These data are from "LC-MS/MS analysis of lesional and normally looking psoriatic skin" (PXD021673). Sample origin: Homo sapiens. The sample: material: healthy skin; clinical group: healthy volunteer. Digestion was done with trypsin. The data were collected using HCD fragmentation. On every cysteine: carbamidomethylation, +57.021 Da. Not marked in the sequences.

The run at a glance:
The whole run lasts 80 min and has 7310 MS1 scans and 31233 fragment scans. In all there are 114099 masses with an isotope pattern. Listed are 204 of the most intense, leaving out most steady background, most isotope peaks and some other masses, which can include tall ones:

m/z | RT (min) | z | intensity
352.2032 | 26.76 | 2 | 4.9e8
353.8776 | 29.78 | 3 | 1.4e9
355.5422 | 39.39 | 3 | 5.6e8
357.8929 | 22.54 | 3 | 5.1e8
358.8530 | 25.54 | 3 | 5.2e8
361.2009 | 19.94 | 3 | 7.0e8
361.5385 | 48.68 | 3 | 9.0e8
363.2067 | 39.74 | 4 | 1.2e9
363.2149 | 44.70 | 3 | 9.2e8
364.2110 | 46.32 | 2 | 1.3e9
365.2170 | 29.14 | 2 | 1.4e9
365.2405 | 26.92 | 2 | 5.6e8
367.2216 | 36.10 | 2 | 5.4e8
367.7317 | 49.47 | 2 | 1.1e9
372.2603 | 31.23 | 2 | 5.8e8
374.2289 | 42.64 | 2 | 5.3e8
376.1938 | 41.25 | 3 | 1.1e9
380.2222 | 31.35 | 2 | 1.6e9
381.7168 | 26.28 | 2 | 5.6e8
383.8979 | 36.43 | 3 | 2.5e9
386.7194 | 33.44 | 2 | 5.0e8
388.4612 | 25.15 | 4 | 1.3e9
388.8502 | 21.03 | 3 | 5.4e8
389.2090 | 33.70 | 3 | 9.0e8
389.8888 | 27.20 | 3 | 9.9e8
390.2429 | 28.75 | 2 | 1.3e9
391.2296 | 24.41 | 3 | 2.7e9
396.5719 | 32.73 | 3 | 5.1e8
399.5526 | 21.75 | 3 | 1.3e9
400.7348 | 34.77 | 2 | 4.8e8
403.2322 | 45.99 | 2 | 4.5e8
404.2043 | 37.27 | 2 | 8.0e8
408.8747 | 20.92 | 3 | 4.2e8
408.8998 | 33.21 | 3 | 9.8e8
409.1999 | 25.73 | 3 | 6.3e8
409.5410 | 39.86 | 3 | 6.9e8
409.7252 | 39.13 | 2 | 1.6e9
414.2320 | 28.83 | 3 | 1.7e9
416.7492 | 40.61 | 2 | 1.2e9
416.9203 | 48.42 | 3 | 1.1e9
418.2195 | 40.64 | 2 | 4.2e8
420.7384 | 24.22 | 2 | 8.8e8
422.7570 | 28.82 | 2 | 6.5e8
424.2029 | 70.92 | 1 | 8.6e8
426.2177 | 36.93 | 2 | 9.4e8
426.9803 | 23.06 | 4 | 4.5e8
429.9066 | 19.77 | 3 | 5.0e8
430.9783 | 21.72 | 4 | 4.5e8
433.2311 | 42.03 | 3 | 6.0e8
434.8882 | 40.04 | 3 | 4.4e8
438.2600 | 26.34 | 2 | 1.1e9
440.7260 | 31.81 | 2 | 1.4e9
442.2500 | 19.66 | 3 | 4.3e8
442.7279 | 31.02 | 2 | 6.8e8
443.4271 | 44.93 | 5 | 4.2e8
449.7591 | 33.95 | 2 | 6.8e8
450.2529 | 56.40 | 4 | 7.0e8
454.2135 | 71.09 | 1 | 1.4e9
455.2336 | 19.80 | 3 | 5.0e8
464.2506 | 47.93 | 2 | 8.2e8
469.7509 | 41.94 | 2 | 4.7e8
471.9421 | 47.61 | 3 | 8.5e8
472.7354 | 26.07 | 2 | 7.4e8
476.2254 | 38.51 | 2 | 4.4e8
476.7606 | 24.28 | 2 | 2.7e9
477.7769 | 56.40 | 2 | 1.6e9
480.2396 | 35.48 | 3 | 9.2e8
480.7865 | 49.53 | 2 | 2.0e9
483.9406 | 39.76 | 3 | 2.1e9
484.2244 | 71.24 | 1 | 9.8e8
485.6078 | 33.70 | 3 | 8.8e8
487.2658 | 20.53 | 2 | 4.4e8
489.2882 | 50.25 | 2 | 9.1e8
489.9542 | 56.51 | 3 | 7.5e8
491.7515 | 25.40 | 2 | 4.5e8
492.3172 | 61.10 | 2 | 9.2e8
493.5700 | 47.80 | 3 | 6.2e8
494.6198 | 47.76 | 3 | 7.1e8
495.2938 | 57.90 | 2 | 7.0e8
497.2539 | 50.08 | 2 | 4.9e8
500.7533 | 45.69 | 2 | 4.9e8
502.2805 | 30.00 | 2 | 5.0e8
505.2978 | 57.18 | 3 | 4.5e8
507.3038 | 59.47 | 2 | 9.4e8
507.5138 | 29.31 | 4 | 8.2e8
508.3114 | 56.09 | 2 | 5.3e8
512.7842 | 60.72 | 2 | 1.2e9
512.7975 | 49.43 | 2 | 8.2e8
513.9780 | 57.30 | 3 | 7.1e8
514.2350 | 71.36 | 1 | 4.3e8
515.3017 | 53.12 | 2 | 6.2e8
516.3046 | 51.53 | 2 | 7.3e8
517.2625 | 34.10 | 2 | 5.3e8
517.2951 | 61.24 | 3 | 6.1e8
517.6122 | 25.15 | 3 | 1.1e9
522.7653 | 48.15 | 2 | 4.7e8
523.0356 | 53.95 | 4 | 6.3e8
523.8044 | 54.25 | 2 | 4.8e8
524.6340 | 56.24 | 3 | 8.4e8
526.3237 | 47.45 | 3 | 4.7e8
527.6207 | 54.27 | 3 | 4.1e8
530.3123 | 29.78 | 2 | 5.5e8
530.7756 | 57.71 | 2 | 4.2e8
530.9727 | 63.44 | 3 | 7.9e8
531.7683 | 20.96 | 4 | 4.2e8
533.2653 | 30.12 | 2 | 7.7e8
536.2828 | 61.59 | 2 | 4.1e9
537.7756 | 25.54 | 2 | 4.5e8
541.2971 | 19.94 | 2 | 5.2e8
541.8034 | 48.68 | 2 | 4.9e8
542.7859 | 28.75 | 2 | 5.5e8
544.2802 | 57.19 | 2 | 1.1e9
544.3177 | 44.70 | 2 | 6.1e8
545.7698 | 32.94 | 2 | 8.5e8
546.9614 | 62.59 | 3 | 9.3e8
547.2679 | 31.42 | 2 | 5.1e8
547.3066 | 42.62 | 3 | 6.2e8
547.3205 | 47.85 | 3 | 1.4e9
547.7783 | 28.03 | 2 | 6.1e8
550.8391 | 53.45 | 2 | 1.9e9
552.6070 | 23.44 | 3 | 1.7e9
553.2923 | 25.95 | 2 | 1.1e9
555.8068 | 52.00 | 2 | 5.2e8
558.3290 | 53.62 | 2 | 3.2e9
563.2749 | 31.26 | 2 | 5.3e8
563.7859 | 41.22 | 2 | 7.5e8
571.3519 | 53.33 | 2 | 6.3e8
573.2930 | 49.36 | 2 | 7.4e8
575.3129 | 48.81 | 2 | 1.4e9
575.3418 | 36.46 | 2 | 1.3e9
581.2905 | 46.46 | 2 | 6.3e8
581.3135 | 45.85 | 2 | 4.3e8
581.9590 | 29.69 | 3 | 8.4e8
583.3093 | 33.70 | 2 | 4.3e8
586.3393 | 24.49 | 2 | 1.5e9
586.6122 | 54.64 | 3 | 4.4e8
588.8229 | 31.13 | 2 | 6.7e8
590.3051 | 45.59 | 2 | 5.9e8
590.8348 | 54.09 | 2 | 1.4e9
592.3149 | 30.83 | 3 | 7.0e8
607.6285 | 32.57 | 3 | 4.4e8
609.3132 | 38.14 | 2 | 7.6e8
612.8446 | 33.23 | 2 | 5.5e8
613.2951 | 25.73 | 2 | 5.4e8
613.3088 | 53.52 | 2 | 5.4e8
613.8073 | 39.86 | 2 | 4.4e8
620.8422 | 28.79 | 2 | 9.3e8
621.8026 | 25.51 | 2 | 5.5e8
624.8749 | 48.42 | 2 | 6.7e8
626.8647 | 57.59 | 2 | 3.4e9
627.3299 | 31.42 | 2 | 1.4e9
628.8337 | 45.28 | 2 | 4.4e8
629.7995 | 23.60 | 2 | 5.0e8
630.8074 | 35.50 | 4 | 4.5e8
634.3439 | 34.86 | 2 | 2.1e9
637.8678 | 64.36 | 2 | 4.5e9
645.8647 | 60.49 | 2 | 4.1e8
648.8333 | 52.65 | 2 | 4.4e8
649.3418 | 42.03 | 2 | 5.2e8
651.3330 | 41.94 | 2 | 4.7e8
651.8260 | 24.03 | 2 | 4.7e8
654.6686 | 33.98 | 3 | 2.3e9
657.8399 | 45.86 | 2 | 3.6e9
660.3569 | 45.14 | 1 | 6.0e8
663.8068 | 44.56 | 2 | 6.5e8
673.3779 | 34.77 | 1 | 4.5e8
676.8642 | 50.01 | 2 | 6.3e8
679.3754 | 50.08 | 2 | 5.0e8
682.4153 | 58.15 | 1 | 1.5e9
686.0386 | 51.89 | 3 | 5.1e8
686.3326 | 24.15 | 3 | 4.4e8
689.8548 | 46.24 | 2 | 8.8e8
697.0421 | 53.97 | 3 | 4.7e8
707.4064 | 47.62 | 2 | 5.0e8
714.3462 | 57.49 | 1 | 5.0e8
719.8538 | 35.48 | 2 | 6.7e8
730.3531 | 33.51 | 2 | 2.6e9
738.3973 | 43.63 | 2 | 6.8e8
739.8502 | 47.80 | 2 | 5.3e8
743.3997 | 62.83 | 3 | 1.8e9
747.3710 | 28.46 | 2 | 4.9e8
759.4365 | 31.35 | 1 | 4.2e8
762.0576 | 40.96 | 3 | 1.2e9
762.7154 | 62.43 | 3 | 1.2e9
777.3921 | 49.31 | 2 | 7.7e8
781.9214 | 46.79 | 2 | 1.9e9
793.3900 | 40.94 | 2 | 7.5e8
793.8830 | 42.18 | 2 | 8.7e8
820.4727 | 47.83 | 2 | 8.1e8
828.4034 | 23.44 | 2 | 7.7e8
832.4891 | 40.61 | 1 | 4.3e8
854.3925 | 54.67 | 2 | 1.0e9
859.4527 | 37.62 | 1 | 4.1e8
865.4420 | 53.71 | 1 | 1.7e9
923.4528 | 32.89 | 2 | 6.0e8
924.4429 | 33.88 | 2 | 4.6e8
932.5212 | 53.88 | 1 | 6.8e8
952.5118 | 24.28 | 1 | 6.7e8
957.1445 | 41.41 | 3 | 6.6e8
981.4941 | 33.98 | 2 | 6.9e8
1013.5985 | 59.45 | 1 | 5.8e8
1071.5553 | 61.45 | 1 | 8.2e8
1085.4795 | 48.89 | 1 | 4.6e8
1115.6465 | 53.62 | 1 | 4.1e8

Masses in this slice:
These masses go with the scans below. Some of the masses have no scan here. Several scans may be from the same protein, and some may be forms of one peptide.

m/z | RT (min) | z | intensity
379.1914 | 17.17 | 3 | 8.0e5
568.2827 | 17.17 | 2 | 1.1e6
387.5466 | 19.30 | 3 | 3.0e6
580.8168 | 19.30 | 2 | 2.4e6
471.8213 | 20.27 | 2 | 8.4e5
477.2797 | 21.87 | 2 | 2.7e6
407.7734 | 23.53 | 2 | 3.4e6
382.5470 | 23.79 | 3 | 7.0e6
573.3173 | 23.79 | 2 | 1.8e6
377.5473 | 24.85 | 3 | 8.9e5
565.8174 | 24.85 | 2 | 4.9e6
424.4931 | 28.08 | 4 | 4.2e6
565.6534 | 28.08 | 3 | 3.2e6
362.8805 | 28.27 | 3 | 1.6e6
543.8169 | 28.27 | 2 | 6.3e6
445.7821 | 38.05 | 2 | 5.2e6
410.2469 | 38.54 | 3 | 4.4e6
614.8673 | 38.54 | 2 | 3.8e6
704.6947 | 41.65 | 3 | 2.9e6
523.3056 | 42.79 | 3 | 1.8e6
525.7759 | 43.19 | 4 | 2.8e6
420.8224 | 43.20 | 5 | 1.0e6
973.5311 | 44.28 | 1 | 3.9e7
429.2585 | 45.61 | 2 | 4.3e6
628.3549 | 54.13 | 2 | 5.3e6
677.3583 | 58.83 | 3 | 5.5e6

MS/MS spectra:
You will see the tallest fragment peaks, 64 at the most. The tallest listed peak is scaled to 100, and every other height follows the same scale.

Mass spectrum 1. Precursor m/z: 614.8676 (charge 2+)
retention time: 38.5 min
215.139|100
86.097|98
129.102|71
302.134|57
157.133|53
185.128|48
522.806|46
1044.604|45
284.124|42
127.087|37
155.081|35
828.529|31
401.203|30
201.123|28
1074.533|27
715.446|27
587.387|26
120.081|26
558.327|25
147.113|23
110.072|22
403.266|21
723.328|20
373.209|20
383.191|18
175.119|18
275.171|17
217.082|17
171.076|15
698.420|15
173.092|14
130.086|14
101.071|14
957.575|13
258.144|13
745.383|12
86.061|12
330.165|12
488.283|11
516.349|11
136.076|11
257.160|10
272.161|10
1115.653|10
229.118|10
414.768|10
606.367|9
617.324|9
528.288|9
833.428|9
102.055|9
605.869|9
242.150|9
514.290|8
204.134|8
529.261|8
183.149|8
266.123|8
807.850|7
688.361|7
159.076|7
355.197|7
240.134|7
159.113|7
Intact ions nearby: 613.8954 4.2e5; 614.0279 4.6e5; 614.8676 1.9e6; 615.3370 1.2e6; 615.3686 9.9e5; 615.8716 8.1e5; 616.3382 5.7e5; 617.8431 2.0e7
Marked peaks: 86.10 [imm L/I]; 129.10 [y1-H2O]; 157.13 [a2]; 185.13 [b2]; 522.81 [y9^2]; 1044.60 [y9]; 828.53 [y7]; 401.20 [b4]; 715.45 [y6]; 587.39 [y5]; 558.33 [y10^2]; 147.11 [y1]; 403.27 [y3]; 373.21 [a4]; 383.19 [b4-H2O]; 275.17 [y2]; 217.08 [int SE]; 698.42 [y6-NH3]; 130.09 [y1-NH3]; 101.07 [imm Q]; 957.58 [y8]; 258.14 [y2-NH3]; 330.17 [int SEL]; 516.35 [y4]; 257.16 [y2-H2O]; 272.16 [b3]; 414.77 [y7^2]; 102.06 [imm E]; 242.15 [int LQ]; 514.29 [b5]; 159.08 [int AS]
Suggested sequence: LASELQALKQK
Estimated confidence: very strong, 99%

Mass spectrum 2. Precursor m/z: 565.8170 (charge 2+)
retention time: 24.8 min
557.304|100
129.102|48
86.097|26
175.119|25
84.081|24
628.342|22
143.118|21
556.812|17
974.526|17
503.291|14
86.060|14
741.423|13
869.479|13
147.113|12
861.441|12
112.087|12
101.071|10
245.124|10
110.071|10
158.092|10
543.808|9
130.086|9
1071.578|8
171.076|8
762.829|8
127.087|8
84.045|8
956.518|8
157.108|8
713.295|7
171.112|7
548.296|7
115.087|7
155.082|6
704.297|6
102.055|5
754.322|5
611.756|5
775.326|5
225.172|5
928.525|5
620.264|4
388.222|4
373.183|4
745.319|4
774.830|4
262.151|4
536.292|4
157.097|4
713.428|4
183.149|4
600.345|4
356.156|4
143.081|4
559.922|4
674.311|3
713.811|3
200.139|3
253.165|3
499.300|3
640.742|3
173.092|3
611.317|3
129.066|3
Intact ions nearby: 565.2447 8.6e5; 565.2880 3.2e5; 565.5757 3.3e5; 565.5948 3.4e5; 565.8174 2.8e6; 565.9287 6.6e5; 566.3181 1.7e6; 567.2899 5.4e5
Marked peaks: 557.30 [parent-NH3^2]; 86.10 [imm L/I]; 175.12 [y1]; 628.34 [b5]; 556.81 [parent-H2O^2]; 974.53 [y8]; 503.29 [y4]; 741.42 [b6]; 869.48 [b7]; 861.44 [y7]; 112.09 [imm R-NH3]; 101.07 [imm Q]; 245.12 [y2-NH3]; 158.09 [y1-NH3]; 84.05 [imm E-H2O]; 956.52 [b8]; 157.11 [y1-H2O]; 102.06 [imm E]; 928.53 [a8]; 373.18 [y3-NH3]; 262.15 [y2]; 713.43 [a6]; 600.35 [a5]; 253.17 [b2-NH3]; 499.30 [b4]; 611.32 [b5-NH3]
Suggested sequence: RLTQEIQSR
Estimated confidence: very strong, 99%

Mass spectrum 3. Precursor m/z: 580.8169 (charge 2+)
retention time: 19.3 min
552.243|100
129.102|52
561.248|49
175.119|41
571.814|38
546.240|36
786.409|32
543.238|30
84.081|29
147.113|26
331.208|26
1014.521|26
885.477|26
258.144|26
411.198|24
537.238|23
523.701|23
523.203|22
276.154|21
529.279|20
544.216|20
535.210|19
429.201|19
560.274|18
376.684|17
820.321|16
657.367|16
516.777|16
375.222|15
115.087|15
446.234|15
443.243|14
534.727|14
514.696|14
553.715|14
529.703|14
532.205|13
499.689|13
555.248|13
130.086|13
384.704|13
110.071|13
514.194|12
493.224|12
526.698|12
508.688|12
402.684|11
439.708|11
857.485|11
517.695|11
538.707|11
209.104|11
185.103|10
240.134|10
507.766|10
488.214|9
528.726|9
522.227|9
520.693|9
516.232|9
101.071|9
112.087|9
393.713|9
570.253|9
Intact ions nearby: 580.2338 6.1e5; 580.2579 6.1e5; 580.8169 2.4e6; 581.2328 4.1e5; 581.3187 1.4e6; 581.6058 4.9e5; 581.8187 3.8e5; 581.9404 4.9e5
Marked peaks: 129.10 [y1-H2O]; 571.81 [parent-H2O^2]; 786.41 [b7]; 84.08 [imm K-NH3]; 147.11 [y1]; 1014.52 [b9]; 885.48 [b8]; 258.14 [y2-H2O]; 276.15 [y2]; 657.37 [b6]; 375.22 [y3]; 443.24 [b8^2]; 130.09 [y1-NH3]; 384.70 [b7-H2O^2]; 857.49 [a8]; 507.77 [b9^2]; 112.09 [imm R-NH3]; 393.71 [b7^2]
Suggested sequence: RSGVEKEVEK
Estimated confidence: very strong, 99%

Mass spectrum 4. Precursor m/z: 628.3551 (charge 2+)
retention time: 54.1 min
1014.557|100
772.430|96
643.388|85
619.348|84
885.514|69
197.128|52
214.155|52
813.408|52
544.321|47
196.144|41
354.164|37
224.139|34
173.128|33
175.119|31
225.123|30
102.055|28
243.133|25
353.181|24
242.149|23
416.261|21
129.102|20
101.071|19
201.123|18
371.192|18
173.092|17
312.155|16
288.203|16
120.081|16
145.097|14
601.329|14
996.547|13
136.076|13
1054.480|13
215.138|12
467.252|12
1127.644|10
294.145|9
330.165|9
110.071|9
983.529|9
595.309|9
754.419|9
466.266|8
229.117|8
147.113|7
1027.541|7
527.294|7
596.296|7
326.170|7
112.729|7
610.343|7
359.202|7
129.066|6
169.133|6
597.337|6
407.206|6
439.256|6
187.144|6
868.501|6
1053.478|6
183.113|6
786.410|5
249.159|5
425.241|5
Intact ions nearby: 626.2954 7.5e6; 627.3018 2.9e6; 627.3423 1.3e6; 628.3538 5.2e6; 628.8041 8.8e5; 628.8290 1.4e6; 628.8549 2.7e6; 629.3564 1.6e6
Marked peaks: 1014.56 [y8]; 772.43 [y6]; 643.39 [y5]; 619.35 [parent-H2O^2]; 885.51 [y7]; 214.16 [a2]; 544.32 [y4]; 354.16 [b3-NH3]; 224.14 [b2-H2O]; 175.12 [y1]; 225.12 [b2-NH3]; 102.06 [imm E]; 243.13 [int LE]; 353.18 [b3-H2O]; 242.15 [b2]; 416.26 [y3]; 101.07 [a1]; 201.12 [int EV-CO]; 371.19 [b3]; 288.20 [y2]; 996.55 [y8-H2O]; 215.14 [int LE-CO]; 467.25 [b4-NH3]; 1127.64 [y9]; 595.31 [b5-H2O]; 754.42 [y6-H2O]; 466.27 [b4-H2O]; 229.12 [int EV]; 527.29 [y4-NH3]; 596.30 [b5-NH3]
Suggested sequence: QLELEVQQLR
Estimated confidence: very strong, 99%

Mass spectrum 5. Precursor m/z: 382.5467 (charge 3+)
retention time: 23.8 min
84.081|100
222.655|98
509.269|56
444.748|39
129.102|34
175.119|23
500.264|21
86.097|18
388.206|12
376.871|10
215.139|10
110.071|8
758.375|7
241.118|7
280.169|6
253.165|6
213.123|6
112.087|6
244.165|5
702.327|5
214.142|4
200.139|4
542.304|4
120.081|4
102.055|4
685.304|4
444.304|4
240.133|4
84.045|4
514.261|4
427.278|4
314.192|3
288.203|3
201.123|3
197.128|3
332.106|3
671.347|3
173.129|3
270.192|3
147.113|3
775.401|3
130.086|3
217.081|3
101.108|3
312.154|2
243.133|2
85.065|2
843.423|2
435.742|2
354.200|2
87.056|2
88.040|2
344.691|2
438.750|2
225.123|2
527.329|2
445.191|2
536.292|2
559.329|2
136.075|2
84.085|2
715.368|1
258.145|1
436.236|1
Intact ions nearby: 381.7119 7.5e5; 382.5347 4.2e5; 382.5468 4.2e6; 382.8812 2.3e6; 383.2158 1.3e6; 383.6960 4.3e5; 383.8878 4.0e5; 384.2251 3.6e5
Marked peaks: 84.08 [imm K-NH3]; 222.66 [y3^2]; 509.27 [y8^2]; 444.75 [y7^2]; 175.12 [y1]; 500.26 [y8-H2O^2]; 86.10 [imm L/I]; 388.21 [y6^2]; 376.87 [parent-NH3^3]; 215.14 [int EL-CO]; 758.38 [y6-NH3]; 241.12 [b2-NH3]; 280.17 [y4^2]; 112.09 [imm R-NH3]; 702.33 [b6]; 214.14 [y3-NH3^2]; 542.30 [y4-NH3]; 102.06 [imm E]; 685.30 [b6-NH3]; 444.30 [y3]; 240.13 [b2-H2O]; 84.05 [imm E-H2O]; 514.26 [int EDIR]; 427.28 [y3-NH3]; 314.19 [y2-NH3]; 201.12 [int LS]; 332.11 [int SED]; 671.35 [y5-NH3]; 173.13 [int LS-CO]; 270.19 [int IR]; 775.40 [y6]; 217.08 [int SE]; 101.11 [a1]; 243.13 [int EL]; 435.74 [y7-H2O^2]; 354.20 [b3-NH3]; 88.04 [imm D]; 344.69 [y5^2]; 225.12 [int EL-H2O]; 445.19 [int LSED]; 559.33 [y4]; 258.15 [b2]; 436.24 [y7-NH3^2]
Suggested sequence: KELSEDIRR
Estimated confidence: very strong, 99%

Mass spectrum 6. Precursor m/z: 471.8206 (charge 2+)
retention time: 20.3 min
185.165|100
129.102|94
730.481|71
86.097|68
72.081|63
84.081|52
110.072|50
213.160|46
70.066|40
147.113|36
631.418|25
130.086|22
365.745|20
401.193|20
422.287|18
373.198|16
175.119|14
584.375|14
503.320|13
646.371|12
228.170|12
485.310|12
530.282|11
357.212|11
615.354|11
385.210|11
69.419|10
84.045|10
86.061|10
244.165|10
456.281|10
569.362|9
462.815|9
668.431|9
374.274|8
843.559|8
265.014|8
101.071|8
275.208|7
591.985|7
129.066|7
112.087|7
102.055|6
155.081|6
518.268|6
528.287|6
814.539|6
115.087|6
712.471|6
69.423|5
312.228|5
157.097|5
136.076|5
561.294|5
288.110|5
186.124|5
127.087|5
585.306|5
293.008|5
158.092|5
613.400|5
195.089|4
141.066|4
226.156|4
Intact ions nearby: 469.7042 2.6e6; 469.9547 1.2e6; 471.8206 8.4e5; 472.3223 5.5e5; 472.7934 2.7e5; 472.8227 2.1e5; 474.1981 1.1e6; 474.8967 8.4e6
Marked peaks: 185.17 [a2]; 129.10 [y1-H2O]; 730.48 [y6]; 86.10 [imm L/I]; 72.08 [imm V]; 84.08 [imm K-NH3]; 213.16 [b2]; 147.11 [y1]; 631.42 [y5]; 130.09 [y1-NH3]; 365.75 [y6^2]; 422.29 [y7^2]; 503.32 [y4]; 228.17 [int VK]; 485.31 [y4-H2O]; 357.21 [int VKE]; 84.05 [imm E-H2O]; 456.28 [int VKEV]; 569.36 [b5]; 462.82 [parent-H2O^2]; 668.43 [b6]; 374.27 [y3]; 843.56 [y7]; 275.21 [y2]; 102.06 [imm E]; 712.47 [y6-H2O]; 312.23 [b3]; 613.40 [y5-H2O]
Suggested sequence: VIVKEVKK
Estimated confidence: very strong, 99%

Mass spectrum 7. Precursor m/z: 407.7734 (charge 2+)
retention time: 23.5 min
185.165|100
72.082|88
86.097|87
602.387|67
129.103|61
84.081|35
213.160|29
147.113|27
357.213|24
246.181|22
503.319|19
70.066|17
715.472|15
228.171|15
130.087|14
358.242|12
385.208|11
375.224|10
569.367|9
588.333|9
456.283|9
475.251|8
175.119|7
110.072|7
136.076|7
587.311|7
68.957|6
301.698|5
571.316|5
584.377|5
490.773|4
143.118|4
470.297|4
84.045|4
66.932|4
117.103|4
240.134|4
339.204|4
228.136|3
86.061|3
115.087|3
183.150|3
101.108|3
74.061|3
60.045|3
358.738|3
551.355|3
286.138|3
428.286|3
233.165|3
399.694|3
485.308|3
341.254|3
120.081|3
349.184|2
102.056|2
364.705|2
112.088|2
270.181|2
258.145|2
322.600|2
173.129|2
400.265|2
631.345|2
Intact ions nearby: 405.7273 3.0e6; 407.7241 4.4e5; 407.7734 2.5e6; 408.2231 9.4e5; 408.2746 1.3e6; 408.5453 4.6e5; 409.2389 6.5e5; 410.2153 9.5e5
Against scan 6, the neutral mass is about 128.09 Da lighter. Recurring here: that scan's b2, b5 and y1. Moved by the same mass, divided by the ion's charge: scan 6's y3 to 246.18 (y2 here), y4 to 375.22 (y3 here), y5 to 503.32 (y4 here), y6 to 602.39 (y5 here), y6^2 to 301.70 (y5^2 here).
Marked peaks: 185.17 [a2]; 72.08 [imm V]; 86.10 [imm L/I]; 602.39 [y5]; 129.10 [y1-H2O]; 84.08 [imm K-NH3]; 213.16 [b2]; 147.11 [y1]; 357.21 [y3-H2O]; 246.18 [y2]; 503.32 [y4]; 715.47 [y6]; 228.17 [y2-H2O]; 130.09 [y1-NH3]; 358.24 [y6^2]; 375.22 [y3]; 569.37 [b5]; 456.28 [int VKEV]; 301.70 [y5^2]; 584.38 [y5-H2O]; 470.30 [int IVKE]; 84.05 [imm E-H2O]; 240.13 [int KE-H2O]; 101.11 [imm K]; 551.36 [b5-H2O]; 485.31 [y4-H2O]; 341.25 [int IVK]; 102.06 [imm E]; 258.15 [int KE]
Suggested sequence: VIVKEVK
Estimated confidence: very strong, 99%

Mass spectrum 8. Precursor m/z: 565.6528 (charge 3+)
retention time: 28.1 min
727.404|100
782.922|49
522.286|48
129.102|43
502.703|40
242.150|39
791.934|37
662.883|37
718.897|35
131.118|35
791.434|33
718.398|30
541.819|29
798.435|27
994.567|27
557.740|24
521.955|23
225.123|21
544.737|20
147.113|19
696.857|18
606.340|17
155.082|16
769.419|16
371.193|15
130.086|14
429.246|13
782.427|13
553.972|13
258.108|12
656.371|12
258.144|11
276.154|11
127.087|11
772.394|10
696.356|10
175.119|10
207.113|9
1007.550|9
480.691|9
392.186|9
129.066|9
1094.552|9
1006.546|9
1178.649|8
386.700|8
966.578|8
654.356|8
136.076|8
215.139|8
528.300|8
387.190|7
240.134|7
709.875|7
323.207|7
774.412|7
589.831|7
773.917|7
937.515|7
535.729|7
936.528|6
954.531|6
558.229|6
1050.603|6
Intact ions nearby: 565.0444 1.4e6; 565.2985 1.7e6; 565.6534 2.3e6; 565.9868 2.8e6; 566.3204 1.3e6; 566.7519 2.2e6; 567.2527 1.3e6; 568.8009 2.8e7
Marked peaks: 727.40 [y12^2]; 782.92 [y13-NH3^2]; 129.10 [y1-H2O]; 242.15 [b2]; 791.93 [y13^2 iso1]; 662.88 [y11^2]; 718.90 [y12-NH3^2]; 791.43 [y13^2]; 718.40 [y12-H2O^2]; 541.82 [y9^2]; 798.44 [y7]; 994.57 [b8]; 225.12 [b2-NH3]; 147.11 [y1]; 606.34 [y10^2]; 371.19 [b3]; 130.09 [y1-NH3]; 782.43 [y13-H2O^2]; 258.11 [int QE]; 258.14 [y2-H2O]; 276.15 [y2]; 966.58 [a8]; 387.19 [y3-NH3]; 937.52 [y8-NH3]; 936.53 [y8-H2O]; 954.53 [y8]
Suggested sequence: IQELEKRPPTVQEK
Estimated confidence: very strong, 99%

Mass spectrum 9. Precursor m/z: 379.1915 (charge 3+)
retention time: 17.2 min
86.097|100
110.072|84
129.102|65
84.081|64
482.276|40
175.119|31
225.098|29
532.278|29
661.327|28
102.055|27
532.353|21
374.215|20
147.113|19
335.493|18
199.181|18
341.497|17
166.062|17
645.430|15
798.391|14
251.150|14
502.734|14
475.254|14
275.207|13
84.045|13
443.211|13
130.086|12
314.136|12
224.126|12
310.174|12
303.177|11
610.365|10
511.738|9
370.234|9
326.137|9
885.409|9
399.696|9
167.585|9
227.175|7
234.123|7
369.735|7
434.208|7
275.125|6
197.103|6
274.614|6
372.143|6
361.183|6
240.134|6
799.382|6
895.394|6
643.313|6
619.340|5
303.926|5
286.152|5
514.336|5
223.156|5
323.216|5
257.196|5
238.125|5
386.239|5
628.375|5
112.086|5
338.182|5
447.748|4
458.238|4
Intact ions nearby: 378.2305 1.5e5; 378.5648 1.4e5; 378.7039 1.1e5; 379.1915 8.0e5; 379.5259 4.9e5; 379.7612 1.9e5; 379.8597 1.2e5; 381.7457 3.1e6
Marked peaks: 86.10 [imm L/I]; 110.07 [imm H]; 175.12 [y1]; 225.10 [int HS]; 532.28 [y5]; 661.33 [y6]; 102.06 [imm E]; 374.22 [y3]; 341.50 [y9^3]; 798.39 [y7]; 251.15 [b2]; 502.73 [y9-H2O^2]; 84.05 [imm E-H2O]; 443.21 [y8^2]; 303.18 [y2]; 511.74 [y9^2]; 885.41 [y8]; 399.70 [y7^2]; 434.21 [y8-H2O^2]; 197.10 [int HS-CO]; 643.31 [y6-H2O]; 286.15 [y2-NH3]; 223.16 [a2]; 238.13 [b4^2]; 112.09 [imm R-NH3]; 338.18 [b3]; 458.24 [y4-NH3]
Suggested sequence: IHSHEGTAQR
Estimated confidence: very strong, 99%

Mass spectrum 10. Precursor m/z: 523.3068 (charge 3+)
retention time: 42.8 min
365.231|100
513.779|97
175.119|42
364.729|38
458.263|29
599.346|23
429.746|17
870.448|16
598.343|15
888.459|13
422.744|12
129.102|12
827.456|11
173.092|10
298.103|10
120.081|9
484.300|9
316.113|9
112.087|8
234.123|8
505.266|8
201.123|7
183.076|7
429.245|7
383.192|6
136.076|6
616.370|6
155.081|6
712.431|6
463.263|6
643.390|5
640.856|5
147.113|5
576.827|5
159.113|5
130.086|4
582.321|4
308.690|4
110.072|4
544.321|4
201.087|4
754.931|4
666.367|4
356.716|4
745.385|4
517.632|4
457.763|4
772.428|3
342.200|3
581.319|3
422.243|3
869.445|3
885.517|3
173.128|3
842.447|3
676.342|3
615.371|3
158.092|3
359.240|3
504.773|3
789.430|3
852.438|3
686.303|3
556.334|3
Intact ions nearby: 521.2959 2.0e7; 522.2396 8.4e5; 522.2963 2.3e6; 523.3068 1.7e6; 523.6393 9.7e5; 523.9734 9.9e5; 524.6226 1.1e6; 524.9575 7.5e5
Relative to scan 4, the neutral mass is about 312.20 Da heavier. The peaks in common include that scan's y1, y4, y5, y6 and y7.
Marked peaks: 175.12 [y1]; 112.09 [imm R-NH3]; 463.26 [b7^2]; 643.39 [y5]; 640.86 [b10^2]; 576.83 [b9^2]; 544.32 [y4]; 666.37 [b5-NH3]; 517.63 [parent-NH3^3]; 772.43 [y6]; 342.20 [b5^2]; 885.52 [y7]; 158.09 [y1-NH3]
Suggested sequence: RRQLELEVQQLR
Estimated confidence: strong, 90%

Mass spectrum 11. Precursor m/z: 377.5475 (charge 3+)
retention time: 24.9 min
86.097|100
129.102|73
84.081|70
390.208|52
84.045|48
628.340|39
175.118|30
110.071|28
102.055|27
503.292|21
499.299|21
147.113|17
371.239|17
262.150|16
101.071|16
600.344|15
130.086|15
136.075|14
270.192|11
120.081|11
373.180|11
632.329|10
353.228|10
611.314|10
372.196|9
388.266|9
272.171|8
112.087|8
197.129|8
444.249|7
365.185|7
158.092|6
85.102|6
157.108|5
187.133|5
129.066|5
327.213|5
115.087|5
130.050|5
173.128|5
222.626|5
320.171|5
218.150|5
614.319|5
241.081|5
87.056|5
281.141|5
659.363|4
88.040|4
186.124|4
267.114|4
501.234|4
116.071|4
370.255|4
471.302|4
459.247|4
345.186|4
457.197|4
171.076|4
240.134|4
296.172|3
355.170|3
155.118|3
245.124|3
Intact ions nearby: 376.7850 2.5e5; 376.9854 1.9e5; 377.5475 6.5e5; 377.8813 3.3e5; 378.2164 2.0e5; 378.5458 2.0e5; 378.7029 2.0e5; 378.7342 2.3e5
The same neutral mass as scan 2, at another charge and at about the same time. Shared peaks include scan 2's b4, b5, y1, y2 and y4.
Marked peaks: 86.10 [imm L/I]; 390.21 [y3]; 84.05 [imm E-H2O]; 628.34 [b5]; 175.12 [y1]; 102.06 [imm E]; 503.29 [y4]; 499.30 [b4]; 371.24 [b3]; 262.15 [y2]; 101.07 [imm Q]; 600.34 [a5]; 270.19 [b2]; 373.18 [y3-NH3]; 632.33 [y5]; 353.23 [b3-H2O]; 611.31 [b5-NH3]; 372.20 [y3-H2O]; 112.09 [imm R-NH3]; 158.09 [y1-NH3]; 157.11 [y1-H2O]; 614.32 [y5-H2O]; 186.12 [b3^2]; 471.30 [a4]; 245.12 [y2-NH3]
Suggested sequence: RLTQEIQSR
Estimated confidence: very strong, 99%

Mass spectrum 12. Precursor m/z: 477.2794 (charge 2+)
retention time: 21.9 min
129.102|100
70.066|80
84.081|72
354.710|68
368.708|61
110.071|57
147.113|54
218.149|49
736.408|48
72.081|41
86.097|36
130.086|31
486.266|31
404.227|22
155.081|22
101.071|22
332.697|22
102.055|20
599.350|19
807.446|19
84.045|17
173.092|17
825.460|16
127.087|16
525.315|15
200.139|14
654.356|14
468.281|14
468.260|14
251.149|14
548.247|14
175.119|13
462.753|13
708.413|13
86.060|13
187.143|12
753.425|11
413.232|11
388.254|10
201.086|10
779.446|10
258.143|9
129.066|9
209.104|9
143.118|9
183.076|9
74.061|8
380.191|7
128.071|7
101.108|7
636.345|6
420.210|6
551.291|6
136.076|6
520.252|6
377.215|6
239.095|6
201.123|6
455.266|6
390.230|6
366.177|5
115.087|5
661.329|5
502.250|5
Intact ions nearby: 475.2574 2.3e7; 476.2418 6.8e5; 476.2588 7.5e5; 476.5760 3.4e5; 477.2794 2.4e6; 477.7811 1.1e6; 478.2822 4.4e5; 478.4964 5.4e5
Marked peaks: 129.10 [y1-H2O]; 84.08 [imm K-NH3]; 368.71 [b6^2]; 110.07 [imm H]; 147.11 [y1]; 218.15 [y2]; 736.41 [b6]; 86.10 [imm L/I]; 130.09 [y1-NH3]; 486.27 [b4]; 404.23 [b7^2]; 599.35 [b5]; 807.45 [b7]; 200.14 [y2-H2O]; 468.26 [b4-H2O]; 708.41 [a6]; 187.14 [a2]; 779.45 [a7]; 74.06 [a1]; 101.11 [imm K]; 201.12 [y2-NH3]; 366.18 [int DLH]
Suggested sequence: TLRDLHAK
Estimated confidence: strong, 95%

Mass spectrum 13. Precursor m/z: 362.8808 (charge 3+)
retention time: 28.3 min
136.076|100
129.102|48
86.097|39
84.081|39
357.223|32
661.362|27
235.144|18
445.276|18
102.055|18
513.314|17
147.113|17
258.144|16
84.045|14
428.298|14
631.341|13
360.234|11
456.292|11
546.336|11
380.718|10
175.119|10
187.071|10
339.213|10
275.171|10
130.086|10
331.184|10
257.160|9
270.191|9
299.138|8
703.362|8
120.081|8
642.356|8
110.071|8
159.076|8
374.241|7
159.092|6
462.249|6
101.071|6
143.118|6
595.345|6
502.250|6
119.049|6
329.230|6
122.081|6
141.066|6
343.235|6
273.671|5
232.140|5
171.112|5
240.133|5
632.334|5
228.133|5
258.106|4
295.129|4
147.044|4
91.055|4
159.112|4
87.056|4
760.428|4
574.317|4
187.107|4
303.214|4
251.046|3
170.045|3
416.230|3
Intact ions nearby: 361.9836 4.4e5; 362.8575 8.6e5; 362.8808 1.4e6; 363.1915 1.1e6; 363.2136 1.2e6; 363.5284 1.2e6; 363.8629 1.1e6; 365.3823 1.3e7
Marked peaks: 129.10 [y1-H2O]; 86.10 [imm L/I]; 84.08 [imm K-NH3]; 357.22 [b3]; 445.28 [y4]; 102.06 [imm E]; 513.31 [b5]; 147.11 [y1]; 258.14 [y2-NH3]; 84.05 [imm E-H2O]; 428.30 [a4]; 631.34 [y6]; 456.29 [b4]; 339.21 [b3-H2O]; 275.17 [y2]; 130.09 [y1-NH3]; 257.16 [b5^2]; 270.19 [b2]; 642.36 [b6]; 374.24 [y3]; 462.25 [b9-NH3^2]; 101.07 [imm Q]; 329.23 [a3]; 258.11 [int GEA]; 574.32 [y5]
Suggested sequence: RLSVGEAVQK
Estimated confidence: very strong, 99%

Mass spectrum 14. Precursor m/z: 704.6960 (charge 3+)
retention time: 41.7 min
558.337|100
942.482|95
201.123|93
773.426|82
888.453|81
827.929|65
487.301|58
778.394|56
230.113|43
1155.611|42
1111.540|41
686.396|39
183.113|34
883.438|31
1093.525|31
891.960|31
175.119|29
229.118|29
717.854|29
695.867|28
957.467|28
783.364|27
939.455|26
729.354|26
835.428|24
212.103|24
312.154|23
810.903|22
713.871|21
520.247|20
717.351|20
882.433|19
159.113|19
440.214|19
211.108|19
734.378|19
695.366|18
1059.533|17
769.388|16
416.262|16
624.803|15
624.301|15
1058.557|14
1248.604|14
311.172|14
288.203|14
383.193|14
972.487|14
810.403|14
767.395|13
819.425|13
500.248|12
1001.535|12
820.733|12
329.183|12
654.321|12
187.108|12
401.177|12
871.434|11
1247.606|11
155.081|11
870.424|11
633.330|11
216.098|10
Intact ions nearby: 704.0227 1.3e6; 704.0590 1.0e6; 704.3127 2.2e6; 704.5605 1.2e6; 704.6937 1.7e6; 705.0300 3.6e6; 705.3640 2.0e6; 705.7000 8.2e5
Marked peaks: 558.34 [y5]; 942.48 [y17^2]; 201.12 [a2]; 773.43 [y7]; 888.45 [y8]; 827.93 [y15^2]; 487.30 [y4]; 778.39 [y14^2]; 230.11 [int TQ]; 1155.61 [y11]; 1111.54 [b10]; 686.40 [y6]; 883.44 [y16-NH3^2]; 1093.53 [b10-H2O]; 891.96 [y16^2]; 175.12 [y1]; 229.12 [b2]; 957.47 [b8]; 939.46 [b8-H2O]; 212.10 [int TQ-H2O]; 312.15 [b3-H2O]; 713.87 [y13^2]; 440.21 [b4-H2O]; 211.11 [b2-H2O]; 769.39 [y14-H2O^2]; 416.26 [y3]; 1058.56 [y10]; 311.17 [int VTQ-H2O]; 288.20 [y2]; 383.19 [int DPGL]; 500.25 [int VERD]; 1001.54 [y9]; 329.18 [int VTQ]; 401.18 [int ERD]; 871.43 [y8-NH3]; 155.08 [int PG]; 216.10 [int SQ]
Suggested sequence: EVTQVERDPGLDSQAAQLR
Estimated confidence: very strong, 99%

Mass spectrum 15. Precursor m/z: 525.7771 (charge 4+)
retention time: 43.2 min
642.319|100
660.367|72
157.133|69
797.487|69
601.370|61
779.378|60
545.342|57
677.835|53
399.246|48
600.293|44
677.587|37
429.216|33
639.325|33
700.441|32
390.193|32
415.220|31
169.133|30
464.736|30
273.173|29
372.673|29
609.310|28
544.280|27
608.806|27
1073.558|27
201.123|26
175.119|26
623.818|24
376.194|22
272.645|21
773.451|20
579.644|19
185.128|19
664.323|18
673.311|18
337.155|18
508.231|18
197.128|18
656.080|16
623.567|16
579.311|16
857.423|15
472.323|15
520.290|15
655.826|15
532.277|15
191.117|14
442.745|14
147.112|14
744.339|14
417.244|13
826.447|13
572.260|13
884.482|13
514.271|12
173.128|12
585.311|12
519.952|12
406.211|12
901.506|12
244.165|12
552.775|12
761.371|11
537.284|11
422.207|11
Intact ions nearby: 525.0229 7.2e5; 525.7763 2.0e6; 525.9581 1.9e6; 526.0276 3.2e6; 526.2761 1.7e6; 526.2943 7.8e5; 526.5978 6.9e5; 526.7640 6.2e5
Marked peaks: 660.37 [y5]; 157.13 [a2]; 545.34 [y4]; 600.29 [b11^2]; 429.22 [b7^2]; 639.33 [y16^3]; 464.74 [b8^2]; 273.17 [y4^2]; 1073.56 [y9]; 773.45 [y6]; 185.13 [b2]; 664.32 [b12^2]; 857.42 [b7]; 442.75 [y7-NH3^2]; 147.11 [y1]; 572.26 [int DRYH]; 884.48 [y7-NH3]; 514.27 [b9^2]; 901.51 [y7]; 537.28 [y9^2]
Suggested sequence: ALTDRYHAVGDQLDLREK
Estimated confidence: very strong, 99%

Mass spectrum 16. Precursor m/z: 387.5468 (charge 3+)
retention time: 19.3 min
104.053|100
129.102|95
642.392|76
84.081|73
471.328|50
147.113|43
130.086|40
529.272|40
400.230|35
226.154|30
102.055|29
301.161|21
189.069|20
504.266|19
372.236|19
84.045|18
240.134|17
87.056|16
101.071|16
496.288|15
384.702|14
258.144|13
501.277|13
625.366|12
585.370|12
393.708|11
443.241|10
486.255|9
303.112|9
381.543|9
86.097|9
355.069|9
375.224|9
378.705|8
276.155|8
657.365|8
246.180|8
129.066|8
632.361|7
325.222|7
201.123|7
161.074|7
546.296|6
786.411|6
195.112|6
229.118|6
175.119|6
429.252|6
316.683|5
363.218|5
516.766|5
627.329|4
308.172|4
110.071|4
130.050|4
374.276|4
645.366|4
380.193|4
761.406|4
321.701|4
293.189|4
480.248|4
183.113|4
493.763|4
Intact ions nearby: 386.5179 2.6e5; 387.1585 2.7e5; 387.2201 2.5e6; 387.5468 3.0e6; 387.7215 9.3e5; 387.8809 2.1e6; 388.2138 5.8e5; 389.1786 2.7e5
Same neutral mass as scan 3, in a different charge state and at about the same time. Recurring here: that scan's b6, b7, b7^2, b8^2, y1, y2 and y3.
Marked peaks: 129.10 [y1-H2O]; 84.08 [imm K-NH3]; 147.11 [y1]; 130.09 [y1-NH3]; 529.27 [b5]; 400.23 [b4]; 102.06 [imm E]; 301.16 [b3]; 504.27 [y4]; 372.24 [a4]; 84.05 [imm E-H2O]; 384.70 [b7-H2O^2]; 258.14 [y2-H2O]; 501.28 [a5]; 393.71 [b7^2]; 443.24 [b8^2]; 486.26 [y4-H2O]; 381.54 [parent-H2O^3]; 375.22 [y3]; 276.16 [y2]; 657.37 [b6]; 632.36 [y5]; 786.41 [b7]; 316.68 [y5^2]; 308.17 [y5-NH3^2]; 761.41 [y6]; 493.76 [y9-H2O^2]
Suggested sequence: RSGVEKEVEK
Estimated confidence: very strong, 99%

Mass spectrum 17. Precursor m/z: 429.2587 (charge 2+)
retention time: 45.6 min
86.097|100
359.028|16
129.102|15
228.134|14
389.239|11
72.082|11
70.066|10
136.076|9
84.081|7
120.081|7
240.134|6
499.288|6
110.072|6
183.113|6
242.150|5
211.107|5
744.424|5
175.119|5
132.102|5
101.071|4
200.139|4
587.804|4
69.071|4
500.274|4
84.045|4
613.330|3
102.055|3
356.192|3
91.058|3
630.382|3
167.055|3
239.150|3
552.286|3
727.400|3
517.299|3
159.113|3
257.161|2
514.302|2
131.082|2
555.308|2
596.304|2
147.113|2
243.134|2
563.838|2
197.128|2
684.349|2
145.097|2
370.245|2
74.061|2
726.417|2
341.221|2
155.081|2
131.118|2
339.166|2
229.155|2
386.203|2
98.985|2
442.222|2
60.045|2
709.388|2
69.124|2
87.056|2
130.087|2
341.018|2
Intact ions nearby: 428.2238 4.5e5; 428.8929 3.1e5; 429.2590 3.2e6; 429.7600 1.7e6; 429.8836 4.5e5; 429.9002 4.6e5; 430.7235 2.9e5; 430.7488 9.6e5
Marked peaks: 86.10 [imm L/I]; 228.13 [b2]; 389.24 [y3]; 84.08 [imm K-NH3]; 499.29 [y4-H2O]; 242.15 [int LQ]; 211.11 [b2-NH3]; 744.42 [y6]; 132.10 [y1]; 101.07 [imm Q]; 200.14 [a2]; 500.27 [y4-NH3]; 84.05 [imm E-H2O]; 102.06 [imm E]; 356.19 [int NLQ]; 630.38 [y5]; 727.40 [y6-NH3]; 517.30 [y4]; 257.16 [int QK]; 243.13 [y2-H2O]; 370.25 [int LQK]; 726.42 [b6]; 341.22 [b3]; 386.20 [int QKE]; 709.39 [b6-NH3]; 87.06 [imm N]
Suggested sequence: INLQKEI
Estimated confidence: strong, 95%

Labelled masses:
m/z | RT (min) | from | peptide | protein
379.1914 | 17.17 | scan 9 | IHSHEGTAQR | EVPL
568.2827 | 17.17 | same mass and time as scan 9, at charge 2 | IHSHEGTAQR | EVPL
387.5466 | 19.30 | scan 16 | RSGVEKEVEK | EVPL
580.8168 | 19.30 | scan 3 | RSGVEKEVEK | EVPL
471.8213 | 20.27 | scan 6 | VIVKEVKK | EVPL
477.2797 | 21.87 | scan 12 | TLRDLHAK | EVPL
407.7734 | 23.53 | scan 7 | VIVKEVK | EVPL
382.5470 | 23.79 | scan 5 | KELSEDIRR | EVPL
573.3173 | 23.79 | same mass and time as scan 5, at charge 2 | KELSEDIRR | EVPL
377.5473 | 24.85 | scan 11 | RLTQEIQSR | EVPL
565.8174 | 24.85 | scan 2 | RLTQEIQSR | EVPL
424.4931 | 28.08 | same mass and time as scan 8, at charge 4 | IQELEKRPPTVQEK | EVPL
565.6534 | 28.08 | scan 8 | IQELEKRPPTVQEK | EVPL
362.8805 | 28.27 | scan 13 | RLSVGEAVQK | EVPL
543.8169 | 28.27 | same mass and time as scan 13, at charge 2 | RLSVGEAVQK | EVPL
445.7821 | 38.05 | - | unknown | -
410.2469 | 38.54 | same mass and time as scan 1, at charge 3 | LASELQALKQK | EVPL
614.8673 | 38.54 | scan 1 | LASELQALKQK | EVPL
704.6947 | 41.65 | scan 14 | EVTQVERDPGLDSQAAQLR | EVPL
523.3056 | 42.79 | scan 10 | RRQLELEVQQLR | EVPL
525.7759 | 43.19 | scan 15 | ALTDRYHAVGDQLDLREK | EVPL
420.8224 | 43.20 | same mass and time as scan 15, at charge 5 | ALTDRYHAVGDQLDLREK | EVPL
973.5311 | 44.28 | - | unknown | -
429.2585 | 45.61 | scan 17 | INLQKEI | CAV1 (or a close relative)
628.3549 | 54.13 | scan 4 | QLELEVQQLR | EVPL
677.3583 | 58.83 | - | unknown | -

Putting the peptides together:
- Scans 1, 2, 3, 4, 5, 6, 7, 8, 9, 10, 11, 12, 13, 14, 15 and 16: 14 peptides of Envoplakin (EVPL, Q92817). These scans cover residues 481-491, 566-575, 726-743, 792-800, 888-896, 1018-1036, 1134-1141, 1224-1233, 1402-1413, 1446-1459, 1658-1665 and 1914-1923 of its 2033 residues.